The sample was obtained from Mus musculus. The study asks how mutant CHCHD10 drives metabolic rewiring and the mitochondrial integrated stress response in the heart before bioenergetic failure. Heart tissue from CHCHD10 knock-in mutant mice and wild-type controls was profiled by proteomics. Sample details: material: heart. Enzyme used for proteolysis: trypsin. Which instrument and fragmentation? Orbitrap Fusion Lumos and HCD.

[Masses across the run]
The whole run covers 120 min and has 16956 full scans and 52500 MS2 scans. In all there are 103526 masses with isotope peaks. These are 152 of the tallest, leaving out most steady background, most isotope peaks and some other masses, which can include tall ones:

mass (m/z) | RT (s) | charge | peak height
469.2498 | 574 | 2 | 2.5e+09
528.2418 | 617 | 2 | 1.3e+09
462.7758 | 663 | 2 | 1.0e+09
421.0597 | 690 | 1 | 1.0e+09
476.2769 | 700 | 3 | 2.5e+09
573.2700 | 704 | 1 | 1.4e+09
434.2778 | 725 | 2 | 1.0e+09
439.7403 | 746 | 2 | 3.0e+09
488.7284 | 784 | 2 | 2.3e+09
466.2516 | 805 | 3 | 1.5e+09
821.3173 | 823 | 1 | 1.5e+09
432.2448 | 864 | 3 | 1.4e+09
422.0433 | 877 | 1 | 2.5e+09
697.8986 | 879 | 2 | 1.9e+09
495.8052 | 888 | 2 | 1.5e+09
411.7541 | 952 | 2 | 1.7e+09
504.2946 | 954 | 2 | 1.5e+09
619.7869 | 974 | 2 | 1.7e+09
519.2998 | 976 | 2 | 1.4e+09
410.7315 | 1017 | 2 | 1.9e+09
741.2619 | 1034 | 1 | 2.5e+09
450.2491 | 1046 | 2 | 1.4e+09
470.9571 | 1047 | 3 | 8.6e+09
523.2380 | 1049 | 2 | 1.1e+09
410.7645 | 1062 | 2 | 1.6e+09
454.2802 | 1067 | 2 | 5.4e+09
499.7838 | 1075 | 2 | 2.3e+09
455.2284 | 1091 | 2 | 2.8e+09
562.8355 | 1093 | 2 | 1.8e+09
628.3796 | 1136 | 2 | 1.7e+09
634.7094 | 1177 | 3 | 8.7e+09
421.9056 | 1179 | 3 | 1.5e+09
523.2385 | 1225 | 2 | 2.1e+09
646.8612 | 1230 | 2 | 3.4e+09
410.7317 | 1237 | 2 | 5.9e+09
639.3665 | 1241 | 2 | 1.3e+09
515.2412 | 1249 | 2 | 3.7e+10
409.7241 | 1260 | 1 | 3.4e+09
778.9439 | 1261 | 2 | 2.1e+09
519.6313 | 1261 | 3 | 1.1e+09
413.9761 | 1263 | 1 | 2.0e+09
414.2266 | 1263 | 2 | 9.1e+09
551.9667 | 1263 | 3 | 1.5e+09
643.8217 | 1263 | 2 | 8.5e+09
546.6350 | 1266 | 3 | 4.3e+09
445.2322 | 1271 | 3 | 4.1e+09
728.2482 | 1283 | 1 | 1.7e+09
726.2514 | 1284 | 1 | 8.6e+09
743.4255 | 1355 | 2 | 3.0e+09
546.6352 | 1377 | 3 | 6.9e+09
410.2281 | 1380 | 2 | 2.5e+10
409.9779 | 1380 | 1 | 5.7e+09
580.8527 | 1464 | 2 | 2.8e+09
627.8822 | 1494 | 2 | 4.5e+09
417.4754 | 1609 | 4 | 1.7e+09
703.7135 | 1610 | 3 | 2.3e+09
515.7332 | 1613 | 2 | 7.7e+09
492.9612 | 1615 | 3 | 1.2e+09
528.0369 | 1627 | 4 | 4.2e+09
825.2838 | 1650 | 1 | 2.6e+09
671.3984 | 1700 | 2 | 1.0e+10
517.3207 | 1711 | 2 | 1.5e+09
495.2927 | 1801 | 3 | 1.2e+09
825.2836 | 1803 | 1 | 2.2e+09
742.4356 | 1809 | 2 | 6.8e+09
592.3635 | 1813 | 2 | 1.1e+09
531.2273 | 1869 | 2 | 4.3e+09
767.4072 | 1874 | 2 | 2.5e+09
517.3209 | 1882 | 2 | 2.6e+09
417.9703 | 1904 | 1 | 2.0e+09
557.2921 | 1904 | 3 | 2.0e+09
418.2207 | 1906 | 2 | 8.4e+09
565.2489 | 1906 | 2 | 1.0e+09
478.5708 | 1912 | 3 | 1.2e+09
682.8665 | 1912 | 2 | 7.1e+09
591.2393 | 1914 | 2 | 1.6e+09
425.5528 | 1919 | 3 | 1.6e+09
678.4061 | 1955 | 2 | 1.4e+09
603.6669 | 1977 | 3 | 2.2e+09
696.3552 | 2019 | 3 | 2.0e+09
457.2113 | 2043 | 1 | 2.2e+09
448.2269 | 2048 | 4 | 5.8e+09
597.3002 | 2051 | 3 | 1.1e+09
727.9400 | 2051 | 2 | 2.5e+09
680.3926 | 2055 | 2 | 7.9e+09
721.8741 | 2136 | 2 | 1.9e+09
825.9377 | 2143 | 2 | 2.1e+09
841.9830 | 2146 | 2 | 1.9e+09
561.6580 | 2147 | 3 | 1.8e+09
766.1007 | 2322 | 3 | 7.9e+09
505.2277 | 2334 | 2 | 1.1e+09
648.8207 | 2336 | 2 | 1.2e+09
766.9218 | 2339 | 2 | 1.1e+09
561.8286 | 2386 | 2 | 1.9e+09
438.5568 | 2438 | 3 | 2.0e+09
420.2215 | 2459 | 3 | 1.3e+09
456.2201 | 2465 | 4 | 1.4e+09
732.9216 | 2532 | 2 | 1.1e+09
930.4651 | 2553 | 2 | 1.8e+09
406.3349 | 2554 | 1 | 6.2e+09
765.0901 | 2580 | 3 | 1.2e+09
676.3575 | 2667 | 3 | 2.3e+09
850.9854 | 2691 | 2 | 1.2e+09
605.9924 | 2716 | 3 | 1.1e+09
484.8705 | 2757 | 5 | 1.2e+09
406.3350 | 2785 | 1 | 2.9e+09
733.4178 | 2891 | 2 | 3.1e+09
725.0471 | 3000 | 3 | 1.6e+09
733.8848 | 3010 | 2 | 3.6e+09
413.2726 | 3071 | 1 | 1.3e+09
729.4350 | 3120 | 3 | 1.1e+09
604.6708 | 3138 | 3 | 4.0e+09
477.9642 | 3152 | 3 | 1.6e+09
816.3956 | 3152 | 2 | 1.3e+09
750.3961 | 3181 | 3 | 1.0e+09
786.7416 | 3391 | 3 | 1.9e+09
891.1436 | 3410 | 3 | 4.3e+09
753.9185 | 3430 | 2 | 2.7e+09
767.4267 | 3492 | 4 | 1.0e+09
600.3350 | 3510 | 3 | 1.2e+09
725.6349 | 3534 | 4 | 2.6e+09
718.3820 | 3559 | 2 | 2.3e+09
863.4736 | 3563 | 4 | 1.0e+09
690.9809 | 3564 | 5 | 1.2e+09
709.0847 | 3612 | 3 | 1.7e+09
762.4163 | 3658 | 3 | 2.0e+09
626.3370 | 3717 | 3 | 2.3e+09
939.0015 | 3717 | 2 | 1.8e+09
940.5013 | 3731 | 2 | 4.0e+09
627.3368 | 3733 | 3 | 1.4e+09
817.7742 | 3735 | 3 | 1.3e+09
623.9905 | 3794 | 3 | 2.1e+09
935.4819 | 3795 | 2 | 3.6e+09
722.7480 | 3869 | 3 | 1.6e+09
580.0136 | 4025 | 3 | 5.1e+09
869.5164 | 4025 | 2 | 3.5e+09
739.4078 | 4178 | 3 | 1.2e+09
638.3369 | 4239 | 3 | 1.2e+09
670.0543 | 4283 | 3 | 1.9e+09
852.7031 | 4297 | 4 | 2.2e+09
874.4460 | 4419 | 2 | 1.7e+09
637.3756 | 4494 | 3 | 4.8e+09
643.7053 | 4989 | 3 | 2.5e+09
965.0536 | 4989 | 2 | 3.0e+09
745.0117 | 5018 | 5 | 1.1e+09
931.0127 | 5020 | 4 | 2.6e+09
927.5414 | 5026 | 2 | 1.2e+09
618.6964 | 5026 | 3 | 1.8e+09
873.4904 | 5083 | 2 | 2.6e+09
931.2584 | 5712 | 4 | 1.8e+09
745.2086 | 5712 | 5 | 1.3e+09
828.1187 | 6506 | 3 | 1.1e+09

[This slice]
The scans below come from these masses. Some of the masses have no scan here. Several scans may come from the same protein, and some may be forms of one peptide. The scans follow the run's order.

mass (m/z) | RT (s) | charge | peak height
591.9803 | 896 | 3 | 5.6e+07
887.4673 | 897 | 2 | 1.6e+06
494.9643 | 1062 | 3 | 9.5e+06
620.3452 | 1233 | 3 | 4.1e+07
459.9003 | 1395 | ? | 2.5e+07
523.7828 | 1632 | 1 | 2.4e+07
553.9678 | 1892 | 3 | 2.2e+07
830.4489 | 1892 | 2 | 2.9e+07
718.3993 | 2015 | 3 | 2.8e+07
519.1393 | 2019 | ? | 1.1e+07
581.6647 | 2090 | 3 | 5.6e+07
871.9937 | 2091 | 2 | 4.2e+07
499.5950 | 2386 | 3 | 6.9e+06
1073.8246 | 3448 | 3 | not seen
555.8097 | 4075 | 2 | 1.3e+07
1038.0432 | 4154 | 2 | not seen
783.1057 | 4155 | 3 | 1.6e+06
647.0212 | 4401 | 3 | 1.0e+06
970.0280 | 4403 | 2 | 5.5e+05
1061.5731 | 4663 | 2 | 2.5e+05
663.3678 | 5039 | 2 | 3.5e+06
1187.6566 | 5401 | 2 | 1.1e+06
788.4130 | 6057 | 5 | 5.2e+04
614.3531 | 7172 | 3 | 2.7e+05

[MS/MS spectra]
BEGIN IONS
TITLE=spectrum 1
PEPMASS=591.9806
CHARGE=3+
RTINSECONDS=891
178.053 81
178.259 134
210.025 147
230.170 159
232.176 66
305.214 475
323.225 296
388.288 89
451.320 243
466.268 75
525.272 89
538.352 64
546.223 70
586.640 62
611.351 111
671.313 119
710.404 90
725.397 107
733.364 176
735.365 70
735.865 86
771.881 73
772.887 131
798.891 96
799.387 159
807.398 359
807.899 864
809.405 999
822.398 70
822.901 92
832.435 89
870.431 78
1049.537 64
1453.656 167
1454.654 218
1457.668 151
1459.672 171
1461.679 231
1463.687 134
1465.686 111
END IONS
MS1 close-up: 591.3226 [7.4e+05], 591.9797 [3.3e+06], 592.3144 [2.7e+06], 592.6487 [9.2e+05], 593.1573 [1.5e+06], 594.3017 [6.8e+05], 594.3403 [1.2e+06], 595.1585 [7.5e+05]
Rank 1: [+304.2071]-C[+57.0215]REVAENC[+57.0215]K[+304.2071]
Posterior probability: 90%
Protein: Isocitrate dehydrogenase [NAD] subunit alpha, mitochondrial (Idh3a, Q9D6R2)
Peak labels: 305.214 = whole tag | 451.320 = y1 | 525.272 = b6(2+) | 611.351 = y2 | 725.397 = y3 | 733.364 = b3-NH3 | 832.435 = b4-NH3 | 1049.537 = b6

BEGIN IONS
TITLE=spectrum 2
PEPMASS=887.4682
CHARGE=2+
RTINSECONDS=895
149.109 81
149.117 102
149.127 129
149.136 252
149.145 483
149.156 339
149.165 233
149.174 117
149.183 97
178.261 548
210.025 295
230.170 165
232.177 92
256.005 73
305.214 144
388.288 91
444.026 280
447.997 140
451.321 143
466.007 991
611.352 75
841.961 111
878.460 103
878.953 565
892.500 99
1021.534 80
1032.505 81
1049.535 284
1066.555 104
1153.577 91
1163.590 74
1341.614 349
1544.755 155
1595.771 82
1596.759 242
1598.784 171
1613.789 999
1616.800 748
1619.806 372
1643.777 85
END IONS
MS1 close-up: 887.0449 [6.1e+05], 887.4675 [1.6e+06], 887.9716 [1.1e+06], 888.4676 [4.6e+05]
The same neutral mass as scan 1, at another charge and at about the same time. Recurring here: that scan's b6, y1 and y2.
Rank 1: [+304.2071]-C[+57.0215]REVAENC[+57.0215]K[+304.2071]
Posterior probability: 90%
Protein: Isocitrate dehydrogenase [NAD] subunit alpha, mitochondrial (Idh3a, Q9D6R2)
Peak labels: 305.214 = whole tag | 451.321 = y1 | 611.352 = y2 | 878.460 = parent-H2O(2+) | 878.953 = parent-NH3(2+) | 1032.505 = b6-NH3 | 1049.535 = b6 | 1153.577 = y7 | 1163.590 = b7

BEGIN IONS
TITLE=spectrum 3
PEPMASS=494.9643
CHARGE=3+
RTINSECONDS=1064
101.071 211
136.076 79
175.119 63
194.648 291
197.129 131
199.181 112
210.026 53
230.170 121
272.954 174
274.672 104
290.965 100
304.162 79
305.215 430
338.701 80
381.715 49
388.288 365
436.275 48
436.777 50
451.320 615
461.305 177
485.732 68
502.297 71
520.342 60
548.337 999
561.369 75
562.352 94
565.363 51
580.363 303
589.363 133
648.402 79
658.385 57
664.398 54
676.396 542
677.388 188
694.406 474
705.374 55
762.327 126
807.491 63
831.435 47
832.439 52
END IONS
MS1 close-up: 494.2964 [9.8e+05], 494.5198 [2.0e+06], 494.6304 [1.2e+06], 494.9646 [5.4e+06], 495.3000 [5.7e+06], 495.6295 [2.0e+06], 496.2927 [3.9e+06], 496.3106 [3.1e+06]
Rank 1: DK[+304.2071]QLNEK[+304.2071]
Posterior probability: 98%
Protein: ADP-ribose glycohydrolase MACROD1 (Macrod1, Q922B1)
Peak labels: 101.071 = imm(Q) | 274.672 = b2(2+) | 305.215 = whole tag | 338.701 = b3(2+) | 451.320 = y1 | 520.342 = a2 | 548.337 = b2 | 561.369 = internal K[+304.2071]Q | 562.352 = y2-H2O | 580.363 = y2 | 648.402 = a3 | 658.385 = b3-H2O | 676.396 = b3 | 694.406 = y3 | 807.491 = y4

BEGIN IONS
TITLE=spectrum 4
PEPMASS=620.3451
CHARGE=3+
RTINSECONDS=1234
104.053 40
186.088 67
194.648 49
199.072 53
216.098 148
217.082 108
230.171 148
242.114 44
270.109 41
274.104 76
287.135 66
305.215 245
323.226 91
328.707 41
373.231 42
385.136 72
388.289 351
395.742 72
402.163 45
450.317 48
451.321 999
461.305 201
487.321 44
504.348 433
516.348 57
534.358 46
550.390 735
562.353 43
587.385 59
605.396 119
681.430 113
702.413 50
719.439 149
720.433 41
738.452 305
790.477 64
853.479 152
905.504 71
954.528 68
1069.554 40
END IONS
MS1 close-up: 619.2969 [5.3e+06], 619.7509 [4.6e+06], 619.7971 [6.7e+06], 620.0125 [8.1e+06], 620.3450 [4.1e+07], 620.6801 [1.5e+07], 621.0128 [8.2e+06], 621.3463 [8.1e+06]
Rank 1: AK[+304.2071]TNADTDGMVK[+304.2071]
Posterior probability: 99%
Protein: Dihydrolipoyl dehydrogenase, mitochondrial (Dld, O08749)
Peak labels: 104.053 = imm(M) | 186.088 = internal NA | 199.072 = internal DT-H2O | 216.098 = internal TN | 217.082 = internal DT | 274.104 = internal TDG | 287.135 = internal TNA | 305.215 = whole tag | 395.742 = b5(2+) | 402.163 = internal TNAD | 451.321 = y1 | 487.321 = b2-NH3 | 504.348 = b2 | 516.348 = internal K[+304.2071]T-H2O | 534.358 = internal K[+304.2071]T | 550.390 = y2 | 587.385 = b3-H2O | 605.396 = b3 | 681.430 = y3 | 702.413 = b4-NH3 | 719.439 = b4 | 738.452 = y4 | 790.477 = b5 | 853.479 = y5 | 905.504 = b6 | 954.528 = y6 | 1069.554 = y7

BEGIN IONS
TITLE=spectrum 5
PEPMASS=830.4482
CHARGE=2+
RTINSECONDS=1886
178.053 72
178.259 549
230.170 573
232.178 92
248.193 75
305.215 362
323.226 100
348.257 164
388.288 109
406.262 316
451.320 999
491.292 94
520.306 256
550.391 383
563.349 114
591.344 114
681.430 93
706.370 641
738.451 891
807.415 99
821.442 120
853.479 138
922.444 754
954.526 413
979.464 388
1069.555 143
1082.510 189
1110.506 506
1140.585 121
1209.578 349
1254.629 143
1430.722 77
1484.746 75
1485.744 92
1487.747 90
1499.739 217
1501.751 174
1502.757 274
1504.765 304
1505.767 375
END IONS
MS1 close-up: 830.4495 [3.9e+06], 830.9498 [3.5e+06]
Compared with scan 4, this peptide measures about 199.13 Da lighter. The peaks in common include that scan's y1, y2, y3, y4, y5, y6 and y7. Moved by the same mass: scan 4's b3 to 406.262 (b1 here), b4 to 520.306 (b2 here), b5 to 591.344 (b3 here), b6 to 706.370 (b4 here).
Rank 1: [+304.2071]-TNADTDGMVK[+304.2071]
Posterior probability: 99%
Protein: Dihydrolipoyl dehydrogenase, mitochondrial (Dld, O08749)
Peak labels: 305.215 = whole tag | 406.262 = b1 | 451.320 = y1 | 520.306 = b2 | 550.391 = y2 | 563.349 = a3 | 591.344 = b3 | 681.430 = y3 | 706.370 = b4 | 738.451 = y4 | 807.415 = b5 | 821.442 = parent-H2O(2+) | 853.479 = y5 | 922.444 = b6 | 954.526 = y6 | 979.464 = b7 | 1069.555 = y7 | 1082.510 = a8 | 1110.506 = b8 | 1140.585 = y8 | 1209.578 = b9 | 1254.629 = y9

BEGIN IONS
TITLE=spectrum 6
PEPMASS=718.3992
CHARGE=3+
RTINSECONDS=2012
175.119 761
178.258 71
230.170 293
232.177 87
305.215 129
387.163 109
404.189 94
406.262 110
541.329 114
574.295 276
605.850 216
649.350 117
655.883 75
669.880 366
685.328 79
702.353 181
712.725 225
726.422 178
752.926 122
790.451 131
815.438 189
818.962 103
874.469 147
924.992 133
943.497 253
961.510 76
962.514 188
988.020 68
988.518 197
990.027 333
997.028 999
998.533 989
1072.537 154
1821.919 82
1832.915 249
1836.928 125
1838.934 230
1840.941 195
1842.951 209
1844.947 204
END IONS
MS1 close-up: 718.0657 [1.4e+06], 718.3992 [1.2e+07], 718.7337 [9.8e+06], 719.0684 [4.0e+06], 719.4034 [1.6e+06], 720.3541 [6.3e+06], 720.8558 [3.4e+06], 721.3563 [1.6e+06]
Rank 1: [+304.2071]-TNEK[+304.2071]EQLQGLNDR
Posterior probability: 99%
Protein: Alpha-internexin (Ina, P46660)
Peak labels: 175.119 = y1 | 305.215 = whole tag | 387.163 = y3-NH3 | 404.189 = y3 | 406.262 = b1 | 541.329 = b4(2+) | 574.295 = y5 | 605.850 = b5(2+) | 649.350 = b3 | 669.880 = b6(2+) | 685.328 = y6-NH3 | 702.353 = y6 | 712.725 = parent-NH3(3+) | 726.422 = b7(2+) | 752.926 = y10(2+) | 790.451 = b8(2+) | 815.438 = y7 | 818.962 = b9(2+) | 874.469 = y12(2+) | 943.497 = y8 | 1072.537 = y9

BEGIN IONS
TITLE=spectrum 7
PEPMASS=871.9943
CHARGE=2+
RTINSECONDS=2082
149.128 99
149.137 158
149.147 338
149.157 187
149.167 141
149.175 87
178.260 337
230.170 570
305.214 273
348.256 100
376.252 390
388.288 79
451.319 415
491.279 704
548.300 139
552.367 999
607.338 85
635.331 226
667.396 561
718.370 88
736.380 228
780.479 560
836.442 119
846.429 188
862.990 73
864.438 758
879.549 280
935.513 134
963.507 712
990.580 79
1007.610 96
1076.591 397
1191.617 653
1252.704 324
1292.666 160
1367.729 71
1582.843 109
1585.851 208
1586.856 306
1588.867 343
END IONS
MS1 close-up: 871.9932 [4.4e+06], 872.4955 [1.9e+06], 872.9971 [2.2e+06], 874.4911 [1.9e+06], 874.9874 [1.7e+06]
Rank 1: [+304.2071]-ADGSTQVIDTK[+304.2071]
Posterior probability: 99%
Protein: Dihydrolipoyl dehydrogenase, mitochondrial (Dld, O08749)
Peak labels: 305.214 = whole tag | 348.256 = a1 | 376.252 = b1 | 451.319 = y1 | 491.279 = b2 | 548.300 = b3 | 552.367 = y2 | 607.338 = a4 | 635.331 = b4 | 667.396 = y3 | 718.370 = b5-H2O | 736.380 = b5 | 780.479 = y4 | 836.442 = a6 | 846.429 = b6-H2O | 862.990 = parent-H2O(2+) | 864.438 = b6 | 879.549 = y5 | 935.513 = a7 | 963.507 = b7 | 990.580 = y6-NH3 | 1007.610 = y6 | 1076.591 = b8 | 1191.617 = b9 | 1252.704 = y9 | 1292.666 = b10 | 1367.729 = y10

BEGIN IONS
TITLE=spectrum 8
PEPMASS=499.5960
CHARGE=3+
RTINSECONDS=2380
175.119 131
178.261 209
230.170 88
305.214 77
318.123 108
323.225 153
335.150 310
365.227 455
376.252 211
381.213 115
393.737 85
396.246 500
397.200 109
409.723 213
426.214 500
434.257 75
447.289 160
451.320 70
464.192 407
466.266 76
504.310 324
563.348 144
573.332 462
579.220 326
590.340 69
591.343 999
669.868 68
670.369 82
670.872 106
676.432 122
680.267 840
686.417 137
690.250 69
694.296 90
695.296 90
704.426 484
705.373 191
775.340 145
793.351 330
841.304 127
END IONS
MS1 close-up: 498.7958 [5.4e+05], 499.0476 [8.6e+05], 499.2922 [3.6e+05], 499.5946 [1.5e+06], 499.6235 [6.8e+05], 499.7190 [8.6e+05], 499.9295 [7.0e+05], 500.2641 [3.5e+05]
Rank 1: [+304.2071]-AAGSLLTDEC[+57.0215]R
Posterior probability: 99%
Protein: ADP-ribose glycohydrolase MACROD1 (Macrod1, Q922B1)
Peak labels: 175.119 = y1 | 305.214 = whole tag | 318.123 = y2-NH3 | 335.150 = y2 | 376.252 = b1 | 447.289 = b2 | 464.192 = y3 | 504.310 = b3 | 563.348 = a4 | 573.332 = b4-H2O | 579.220 = y4 | 591.343 = b4 | 676.432 = a5 | 680.267 = y5 | 686.417 = b5-H2O | 704.426 = b5 | 775.340 = y6-H2O | 793.351 = y6

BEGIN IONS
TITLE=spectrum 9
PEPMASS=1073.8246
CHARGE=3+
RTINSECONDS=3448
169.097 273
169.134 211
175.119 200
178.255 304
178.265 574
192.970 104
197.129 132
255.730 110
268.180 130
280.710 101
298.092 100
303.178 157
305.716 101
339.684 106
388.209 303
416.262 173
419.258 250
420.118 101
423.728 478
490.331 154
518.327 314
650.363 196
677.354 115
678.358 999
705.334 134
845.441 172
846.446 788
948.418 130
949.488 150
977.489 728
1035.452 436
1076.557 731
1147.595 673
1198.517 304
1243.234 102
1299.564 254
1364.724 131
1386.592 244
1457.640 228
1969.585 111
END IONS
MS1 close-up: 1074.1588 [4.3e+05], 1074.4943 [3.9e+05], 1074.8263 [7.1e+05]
Rank 1: [+304.2071]-NVC[+57.0215]PAMVAPVC[+57.0215]GSDASTYSNEC[+57.0215]ELQR
Posterior probability: 99%
Protein: Agrin (Agrn, M0QWP1)
Peak labels: 169.097 = internal PA | 169.134 = internal PV-CO | 175.119 = y1 | 197.129 = internal PV | 303.178 = y2 | 416.262 = y3 | 419.258 = b1 | 420.118 = internal C[+57.0215]GSD | 490.331 = a2 | 518.327 = b2 | 650.363 = a3 | 678.358 = b3 | 705.334 = y5 | 846.446 = b5 | 948.418 = y7 | 949.488 = a6 | 977.489 = b6 | 1035.452 = y8 | 1076.557 = b7 | 1147.595 = b8 | 1198.517 = y9 | 1299.564 = y10 | 1386.592 = y11 | 1457.640 = y12

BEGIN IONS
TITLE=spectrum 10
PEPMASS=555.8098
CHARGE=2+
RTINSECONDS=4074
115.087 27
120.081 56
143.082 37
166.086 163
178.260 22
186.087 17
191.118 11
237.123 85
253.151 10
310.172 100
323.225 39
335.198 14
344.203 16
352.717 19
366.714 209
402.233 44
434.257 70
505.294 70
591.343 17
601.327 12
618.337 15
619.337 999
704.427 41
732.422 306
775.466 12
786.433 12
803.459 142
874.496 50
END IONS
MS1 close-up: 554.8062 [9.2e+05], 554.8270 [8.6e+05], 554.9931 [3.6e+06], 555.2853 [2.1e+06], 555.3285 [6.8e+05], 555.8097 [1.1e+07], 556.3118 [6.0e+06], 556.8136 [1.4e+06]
Rank 1: [+304.2071]-EANLAAAF
Posterior probability: 99%
Protein: Dihydrolipoyl dehydrogenase, mitochondrial (Dld, O08749)
Peak labels: 115.087 = internal AA-CO | 120.081 = imm(F) | 143.082 = internal AA | 166.086 = y1 | 186.087 = internal AN | 237.123 = y2 | 434.257 = b1 | 505.294 = b2 | 591.343 = a3 | 601.327 = b3-H2O | 619.337 = b3 | 704.427 = a4 | 732.422 = b4 | 775.466 = a5 | 786.433 = b5-NH3 | 803.459 = b5 | 874.496 = b6

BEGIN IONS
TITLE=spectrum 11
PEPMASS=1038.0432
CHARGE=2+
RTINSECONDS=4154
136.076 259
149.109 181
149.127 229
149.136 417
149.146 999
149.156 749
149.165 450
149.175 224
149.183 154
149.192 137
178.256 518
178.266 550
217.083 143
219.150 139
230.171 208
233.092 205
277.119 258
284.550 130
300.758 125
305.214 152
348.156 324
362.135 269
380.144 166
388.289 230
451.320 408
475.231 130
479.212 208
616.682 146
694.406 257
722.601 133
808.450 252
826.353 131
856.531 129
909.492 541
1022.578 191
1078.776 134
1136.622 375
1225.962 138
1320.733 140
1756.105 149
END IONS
Rank 1: YSEVFEAINITNNEK[+304.2071]
Posterior probability: 90%
Protein: Casein kinase II subunit alpha (Csnk2a1, Q60737)
Peak labels: 136.076 = imm(Y) | 233.092 = b2-H2O | 305.214 = whole tag | 348.156 = internal FEA | 362.135 = b3-H2O | 380.144 = b3 | 451.320 = y1 | 479.212 = b4 | 694.406 = y3 | 808.450 = y4 | 826.353 = b7 | 909.492 = y5 | 1022.578 = y6 | 1136.622 = y7 | 1320.733 = y9

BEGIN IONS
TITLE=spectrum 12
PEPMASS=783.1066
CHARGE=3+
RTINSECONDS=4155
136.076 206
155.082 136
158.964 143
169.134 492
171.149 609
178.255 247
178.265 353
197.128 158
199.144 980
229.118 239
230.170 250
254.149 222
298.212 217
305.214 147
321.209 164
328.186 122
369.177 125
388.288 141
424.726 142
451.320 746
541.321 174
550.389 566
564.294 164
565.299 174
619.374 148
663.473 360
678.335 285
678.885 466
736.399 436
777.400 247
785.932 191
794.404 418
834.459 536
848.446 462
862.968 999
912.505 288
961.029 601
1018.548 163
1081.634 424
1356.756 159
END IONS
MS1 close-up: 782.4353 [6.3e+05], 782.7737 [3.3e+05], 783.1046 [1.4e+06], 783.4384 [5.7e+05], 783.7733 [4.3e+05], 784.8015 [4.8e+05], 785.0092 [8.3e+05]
Rank 1: VVVEPVGPVDFQPETFRK[+304.2071]
Posterior probability: 99%
Protein: Large ribosomal subunit protein mL37 (Mrpl37, Q921S7)
Peak labels: 155.082 = internal GP | 169.134 = internal PV-CO | 171.149 = a2 | 197.128 = internal PV | 199.144 = b2 | 229.118 = internal VE | 254.149 = internal PVG | 298.212 = b3 | 305.214 = whole tag | 328.186 = internal VVE | 369.177 = internal GPVD | 451.320 = y1 | 541.321 = y6(2+) | 565.299 = internal PVGPVD | 678.885 = y8(2+) | 736.399 = y9(2+) | 785.932 = y10(2+) | 834.459 = y11(2+) | 862.968 = y12(2+) | 912.505 = y13(2+) | 961.029 = y14(2+) | 1081.634 = y6 | 1356.756 = y8

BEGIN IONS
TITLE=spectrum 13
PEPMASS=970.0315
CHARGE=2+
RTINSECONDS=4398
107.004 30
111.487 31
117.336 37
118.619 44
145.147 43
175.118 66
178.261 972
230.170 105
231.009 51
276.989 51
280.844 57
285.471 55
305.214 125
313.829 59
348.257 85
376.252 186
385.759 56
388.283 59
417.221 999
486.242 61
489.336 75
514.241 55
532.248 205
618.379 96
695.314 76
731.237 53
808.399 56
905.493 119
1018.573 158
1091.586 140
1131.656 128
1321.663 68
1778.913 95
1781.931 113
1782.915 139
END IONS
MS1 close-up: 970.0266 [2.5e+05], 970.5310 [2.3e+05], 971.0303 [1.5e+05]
Rank 1: [+304.2071]-ALETEGLLLYN[+0.9840]GNAR
Posterior probability: 99%
Protein: Agrin (Agrn, M0QWP1)
Peak labels: 175.118 = y1 | 305.214 = whole tag | 348.257 = a1 | 376.252 = b1 | 417.221 = y4 | 489.336 = b2 | 532.248 = y5 | 618.379 = b3 | 695.314 = y6 | 808.399 = y7 | 905.493 = b6 | 1018.573 = b7 | 1091.586 = y10 | 1131.656 = b8

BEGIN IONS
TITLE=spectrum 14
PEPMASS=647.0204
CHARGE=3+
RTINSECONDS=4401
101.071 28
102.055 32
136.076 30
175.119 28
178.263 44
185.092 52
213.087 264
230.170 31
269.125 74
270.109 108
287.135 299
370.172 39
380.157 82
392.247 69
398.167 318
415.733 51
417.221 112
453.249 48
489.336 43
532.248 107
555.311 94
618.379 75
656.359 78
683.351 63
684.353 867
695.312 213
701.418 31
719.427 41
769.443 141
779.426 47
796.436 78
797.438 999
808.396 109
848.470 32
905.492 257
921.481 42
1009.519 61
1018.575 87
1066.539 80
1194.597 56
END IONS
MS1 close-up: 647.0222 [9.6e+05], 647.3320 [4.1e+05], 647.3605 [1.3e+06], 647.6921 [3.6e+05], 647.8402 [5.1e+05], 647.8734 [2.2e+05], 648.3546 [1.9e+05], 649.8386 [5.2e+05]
The same neutral mass as scan 13, at another charge and at about the same time. Recurring here: scan 13's b3, b6, b7, y1, y4, y5, y6 and y7.
Rank 1: [+304.2071]-ALETEGLLLYN[+0.9840]GNAR
Posterior probability: 99%
Protein: Agrin (Agrn, M0QWP1)
Peak labels: 102.055 = imm(E) | 136.076 = imm(Y) | 175.119 = y1 | 417.221 = y4 | 489.336 = b2 | 532.248 = y5 | 618.379 = b3 | 695.312 = y6 | 701.418 = b4-H2O | 719.427 = b4 | 808.396 = y7 | 848.470 = b5 | 905.492 = b6 | 921.481 = y8 | 1018.575 = b7

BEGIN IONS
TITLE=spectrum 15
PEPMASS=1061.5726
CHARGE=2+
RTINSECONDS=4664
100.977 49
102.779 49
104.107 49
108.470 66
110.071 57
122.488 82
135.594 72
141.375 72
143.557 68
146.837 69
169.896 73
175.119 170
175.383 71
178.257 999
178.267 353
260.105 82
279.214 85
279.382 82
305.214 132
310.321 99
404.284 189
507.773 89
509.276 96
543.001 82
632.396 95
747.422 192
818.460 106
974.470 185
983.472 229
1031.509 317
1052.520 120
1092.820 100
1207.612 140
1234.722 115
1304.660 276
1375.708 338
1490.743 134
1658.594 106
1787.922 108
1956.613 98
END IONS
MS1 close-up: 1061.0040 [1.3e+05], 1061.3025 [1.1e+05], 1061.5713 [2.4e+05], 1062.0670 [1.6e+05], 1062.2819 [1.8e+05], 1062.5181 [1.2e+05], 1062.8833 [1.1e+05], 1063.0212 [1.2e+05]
Rank 1: [+304.2071]-VLDDAPPGTQEYIMLR
Posterior probability: 90%
Protein: Isoform 3 of Fibroblast growth factor 13 (Fgf13, P70377-3) (or a close relative)
Peak labels: 175.119 = y1 | 305.214 = whole tag | 404.284 = b1 | 632.396 = b3 | 747.422 = b4 | 818.460 = b5 | 1207.612 = y10 | 1304.660 = y11 | 1375.708 = y12 | 1490.743 = y13

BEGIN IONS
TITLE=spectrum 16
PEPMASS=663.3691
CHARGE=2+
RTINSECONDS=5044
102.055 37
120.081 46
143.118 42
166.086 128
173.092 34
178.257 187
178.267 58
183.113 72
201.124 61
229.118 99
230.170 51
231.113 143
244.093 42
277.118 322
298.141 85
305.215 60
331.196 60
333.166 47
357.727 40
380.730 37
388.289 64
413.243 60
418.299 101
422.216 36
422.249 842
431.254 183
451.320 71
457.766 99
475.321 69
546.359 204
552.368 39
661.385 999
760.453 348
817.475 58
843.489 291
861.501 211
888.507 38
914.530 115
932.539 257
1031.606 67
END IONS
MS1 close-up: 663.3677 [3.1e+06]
Rank 1: [+304.2071]-LGADVTAVEF
Posterior probability: 99%
Protein: Dihydrolipoyl dehydrogenase, mitochondrial (Dld, O08749)
Peak labels: 102.055 = imm(E) | 120.081 = imm(F) | 166.086 = y1 | 173.092 = internal TA | 183.113 = internal VT-H2O | 201.124 = internal VT | 229.118 = internal VE | 244.093 = internal GAD | 277.118 = y2-H2O | 305.215 = whole tag | 418.299 = b1 | 475.321 = b2 | 546.359 = b3 | 661.385 = b4 | 760.453 = b5 | 843.489 = b6-H2O | 861.501 = b6 | 914.530 = b7-H2O | 932.539 = b7 | 1031.606 = b8

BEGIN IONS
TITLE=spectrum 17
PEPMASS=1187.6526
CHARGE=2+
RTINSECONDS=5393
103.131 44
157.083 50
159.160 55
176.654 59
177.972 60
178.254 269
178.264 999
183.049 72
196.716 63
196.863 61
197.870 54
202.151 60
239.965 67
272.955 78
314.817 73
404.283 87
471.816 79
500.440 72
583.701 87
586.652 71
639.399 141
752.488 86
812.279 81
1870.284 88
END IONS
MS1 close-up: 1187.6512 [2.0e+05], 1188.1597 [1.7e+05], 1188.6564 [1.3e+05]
Rank 1: [+304.2071]-VGEGFEETLGEAVISTK[+304.2071]
Posterior probability: 40%
Close rivals: [+304.2071]-VGEGFEETLGEAVLSTK[+304.2071], 20%
The I/L forms fit the peaks equally well.
Protein: Alpha-internexin (Ina, P46660), if the peptide is right
Peak labels for the leading candidate: 404.283 = b1 | 639.399 = y3 | 752.488 = y4

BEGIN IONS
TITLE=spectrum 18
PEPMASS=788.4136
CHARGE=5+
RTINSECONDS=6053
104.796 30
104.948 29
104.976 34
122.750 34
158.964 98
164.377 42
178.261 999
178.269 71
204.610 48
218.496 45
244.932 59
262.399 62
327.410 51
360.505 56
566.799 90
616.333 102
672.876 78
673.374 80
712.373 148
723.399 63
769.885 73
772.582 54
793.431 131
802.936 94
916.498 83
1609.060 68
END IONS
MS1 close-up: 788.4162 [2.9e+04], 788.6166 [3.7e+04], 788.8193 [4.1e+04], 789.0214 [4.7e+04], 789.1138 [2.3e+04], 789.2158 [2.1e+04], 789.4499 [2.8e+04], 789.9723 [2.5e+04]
Rank 1: [+304.2071]-REEEANVVLTGTVEEILNVDPVQHTYSC[+57.0215]K[+304.2071]
Posterior probability: 90%
Protein: Agrin (Agrn, M0QWP1)
Peak labels: 566.799 = b7(2+) | 616.333 = b8(2+) | 672.876 = b9(2+) | 673.374 = b9(2+) isotope | 712.373 = y9(2+) | 723.399 = b10(2+) | 769.885 = y10(2+) | 793.431 = b12-H2O(2+) | 916.498 = b14(2+)

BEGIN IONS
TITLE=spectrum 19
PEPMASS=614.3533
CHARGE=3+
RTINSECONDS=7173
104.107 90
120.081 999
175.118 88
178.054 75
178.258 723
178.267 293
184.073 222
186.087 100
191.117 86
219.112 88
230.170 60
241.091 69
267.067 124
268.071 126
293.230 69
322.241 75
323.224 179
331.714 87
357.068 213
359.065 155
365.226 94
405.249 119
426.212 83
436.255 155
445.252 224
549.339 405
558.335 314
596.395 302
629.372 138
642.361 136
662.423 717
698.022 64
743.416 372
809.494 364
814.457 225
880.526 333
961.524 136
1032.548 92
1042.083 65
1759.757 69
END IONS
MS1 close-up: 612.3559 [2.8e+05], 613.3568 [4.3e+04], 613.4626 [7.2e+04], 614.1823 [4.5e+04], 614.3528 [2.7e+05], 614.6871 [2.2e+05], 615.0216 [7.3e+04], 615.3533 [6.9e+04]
Rank 1: [+304.2071]-MLLFAFANALAQAR
Posterior probability: 99%
Protein: Large ribosomal subunit protein mL37 (Mrpl37, Q921S7)
Peak labels: 120.081 = imm(F) | 175.118 = y1 | 186.087 = internal AN | 191.117 = internal FA-CO | 219.112 = internal FA | 436.255 = b1 | 445.252 = y4 | 549.339 = b2 | 558.335 = y5 | 629.372 = y6 | 662.423 = b3 | 743.416 = y7 | 809.494 = b4 | 814.457 = y8 | 880.526 = b5 | 961.524 = y9

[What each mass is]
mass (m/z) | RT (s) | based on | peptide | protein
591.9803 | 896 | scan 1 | [+304.2071]-C[+57.0215]REVAENC[+57.0215]K[+304.2071] | Idh3a
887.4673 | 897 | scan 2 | [+304.2071]-C[+57.0215]REVAENC[+57.0215]K[+304.2071] | Idh3a
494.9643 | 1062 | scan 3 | DK[+304.2071]QLNEK[+304.2071] | Macrod1
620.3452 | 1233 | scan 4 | AK[+304.2071]TNADTDGMVK[+304.2071] | Dld
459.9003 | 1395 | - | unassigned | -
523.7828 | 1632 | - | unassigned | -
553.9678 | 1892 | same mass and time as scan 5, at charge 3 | [+304.2071]-TNADTDGMVK[+304.2071] | Dld
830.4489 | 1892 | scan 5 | [+304.2071]-TNADTDGMVK[+304.2071] | Dld
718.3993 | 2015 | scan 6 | [+304.2071]-TNEK[+304.2071]EQLQGLNDR | Ina
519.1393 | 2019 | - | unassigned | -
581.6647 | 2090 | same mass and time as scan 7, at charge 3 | [+304.2071]-ADGSTQVIDTK[+304.2071] | Dld
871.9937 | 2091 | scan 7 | [+304.2071]-ADGSTQVIDTK[+304.2071] | Dld
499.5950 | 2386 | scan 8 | [+304.2071]-AAGSLLTDEC[+57.0215]R | Macrod1
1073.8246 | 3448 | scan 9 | [+304.2071]-NVC[+57.0215]PAMVAPVC[+57.0215]GSDASTYSNEC[+57.0215]ELQR | Agrn
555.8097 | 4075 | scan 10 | [+304.2071]-EANLAAAF | Dld
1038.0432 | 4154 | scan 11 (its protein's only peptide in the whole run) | YSEVFEAINITNNEK[+304.2071] | Csnk2a1 (rests on one peptide)
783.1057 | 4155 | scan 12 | VVVEPVGPVDFQPETFRK[+304.2071] | Mrpl37
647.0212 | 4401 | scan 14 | [+304.2071]-ALETEGLLLYN[+0.9840]GNAR | Agrn
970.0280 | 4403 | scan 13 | [+304.2071]-ALETEGLLLYN[+0.9840]GNAR | Agrn
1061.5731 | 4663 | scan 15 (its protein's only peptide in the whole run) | [+304.2071]-VLDDAPPGTQEYIMLR | Fgf13 (or a close relative) (rests on one peptide)
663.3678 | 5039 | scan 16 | [+304.2071]-LGADVTAVEF | Dld
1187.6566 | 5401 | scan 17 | [+304.2071]-VGEGFEETLGEAVISTK[+304.2071] (only a guess) | Ina, if the peptide is right
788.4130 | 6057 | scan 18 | [+304.2071]-REEEANVVLTGTVEEILNVDPVQHTYSC[+57.0215]K[+304.2071] | Agrn
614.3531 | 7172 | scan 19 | [+304.2071]-MLLFAFANALAQAR | Mrpl37

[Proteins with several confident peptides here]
- Scans 3 and 8: 2 peptides of ADP-ribose glycohydrolase MACROD1 (Macrod1, Q922B1). These scans cover residues 145-151 and 188-198 of its 323 residues.
- Scans 4, 5, 7, 10 and 16: 5 peptides of Dihydrolipoyl dehydrogenase, mitochondrial (Dld, O08749). These scans cover residues 167-177, 235-244, 429-440 and 496-503 of its 509 residues.
- Scans 9, 13, 14 and 18: 3 peptides of Agrin (Agrn, M0QWP1). These scans cover residues 41-69, 202-227 and 1391-1405 of its 2034 residues.
- Scans 12 and 19: 2 peptides of Large ribosomal subunit protein mL37 (Mrpl37, Q921S7). These scans cover residues 313-326 and 396-413 of its 423 residues.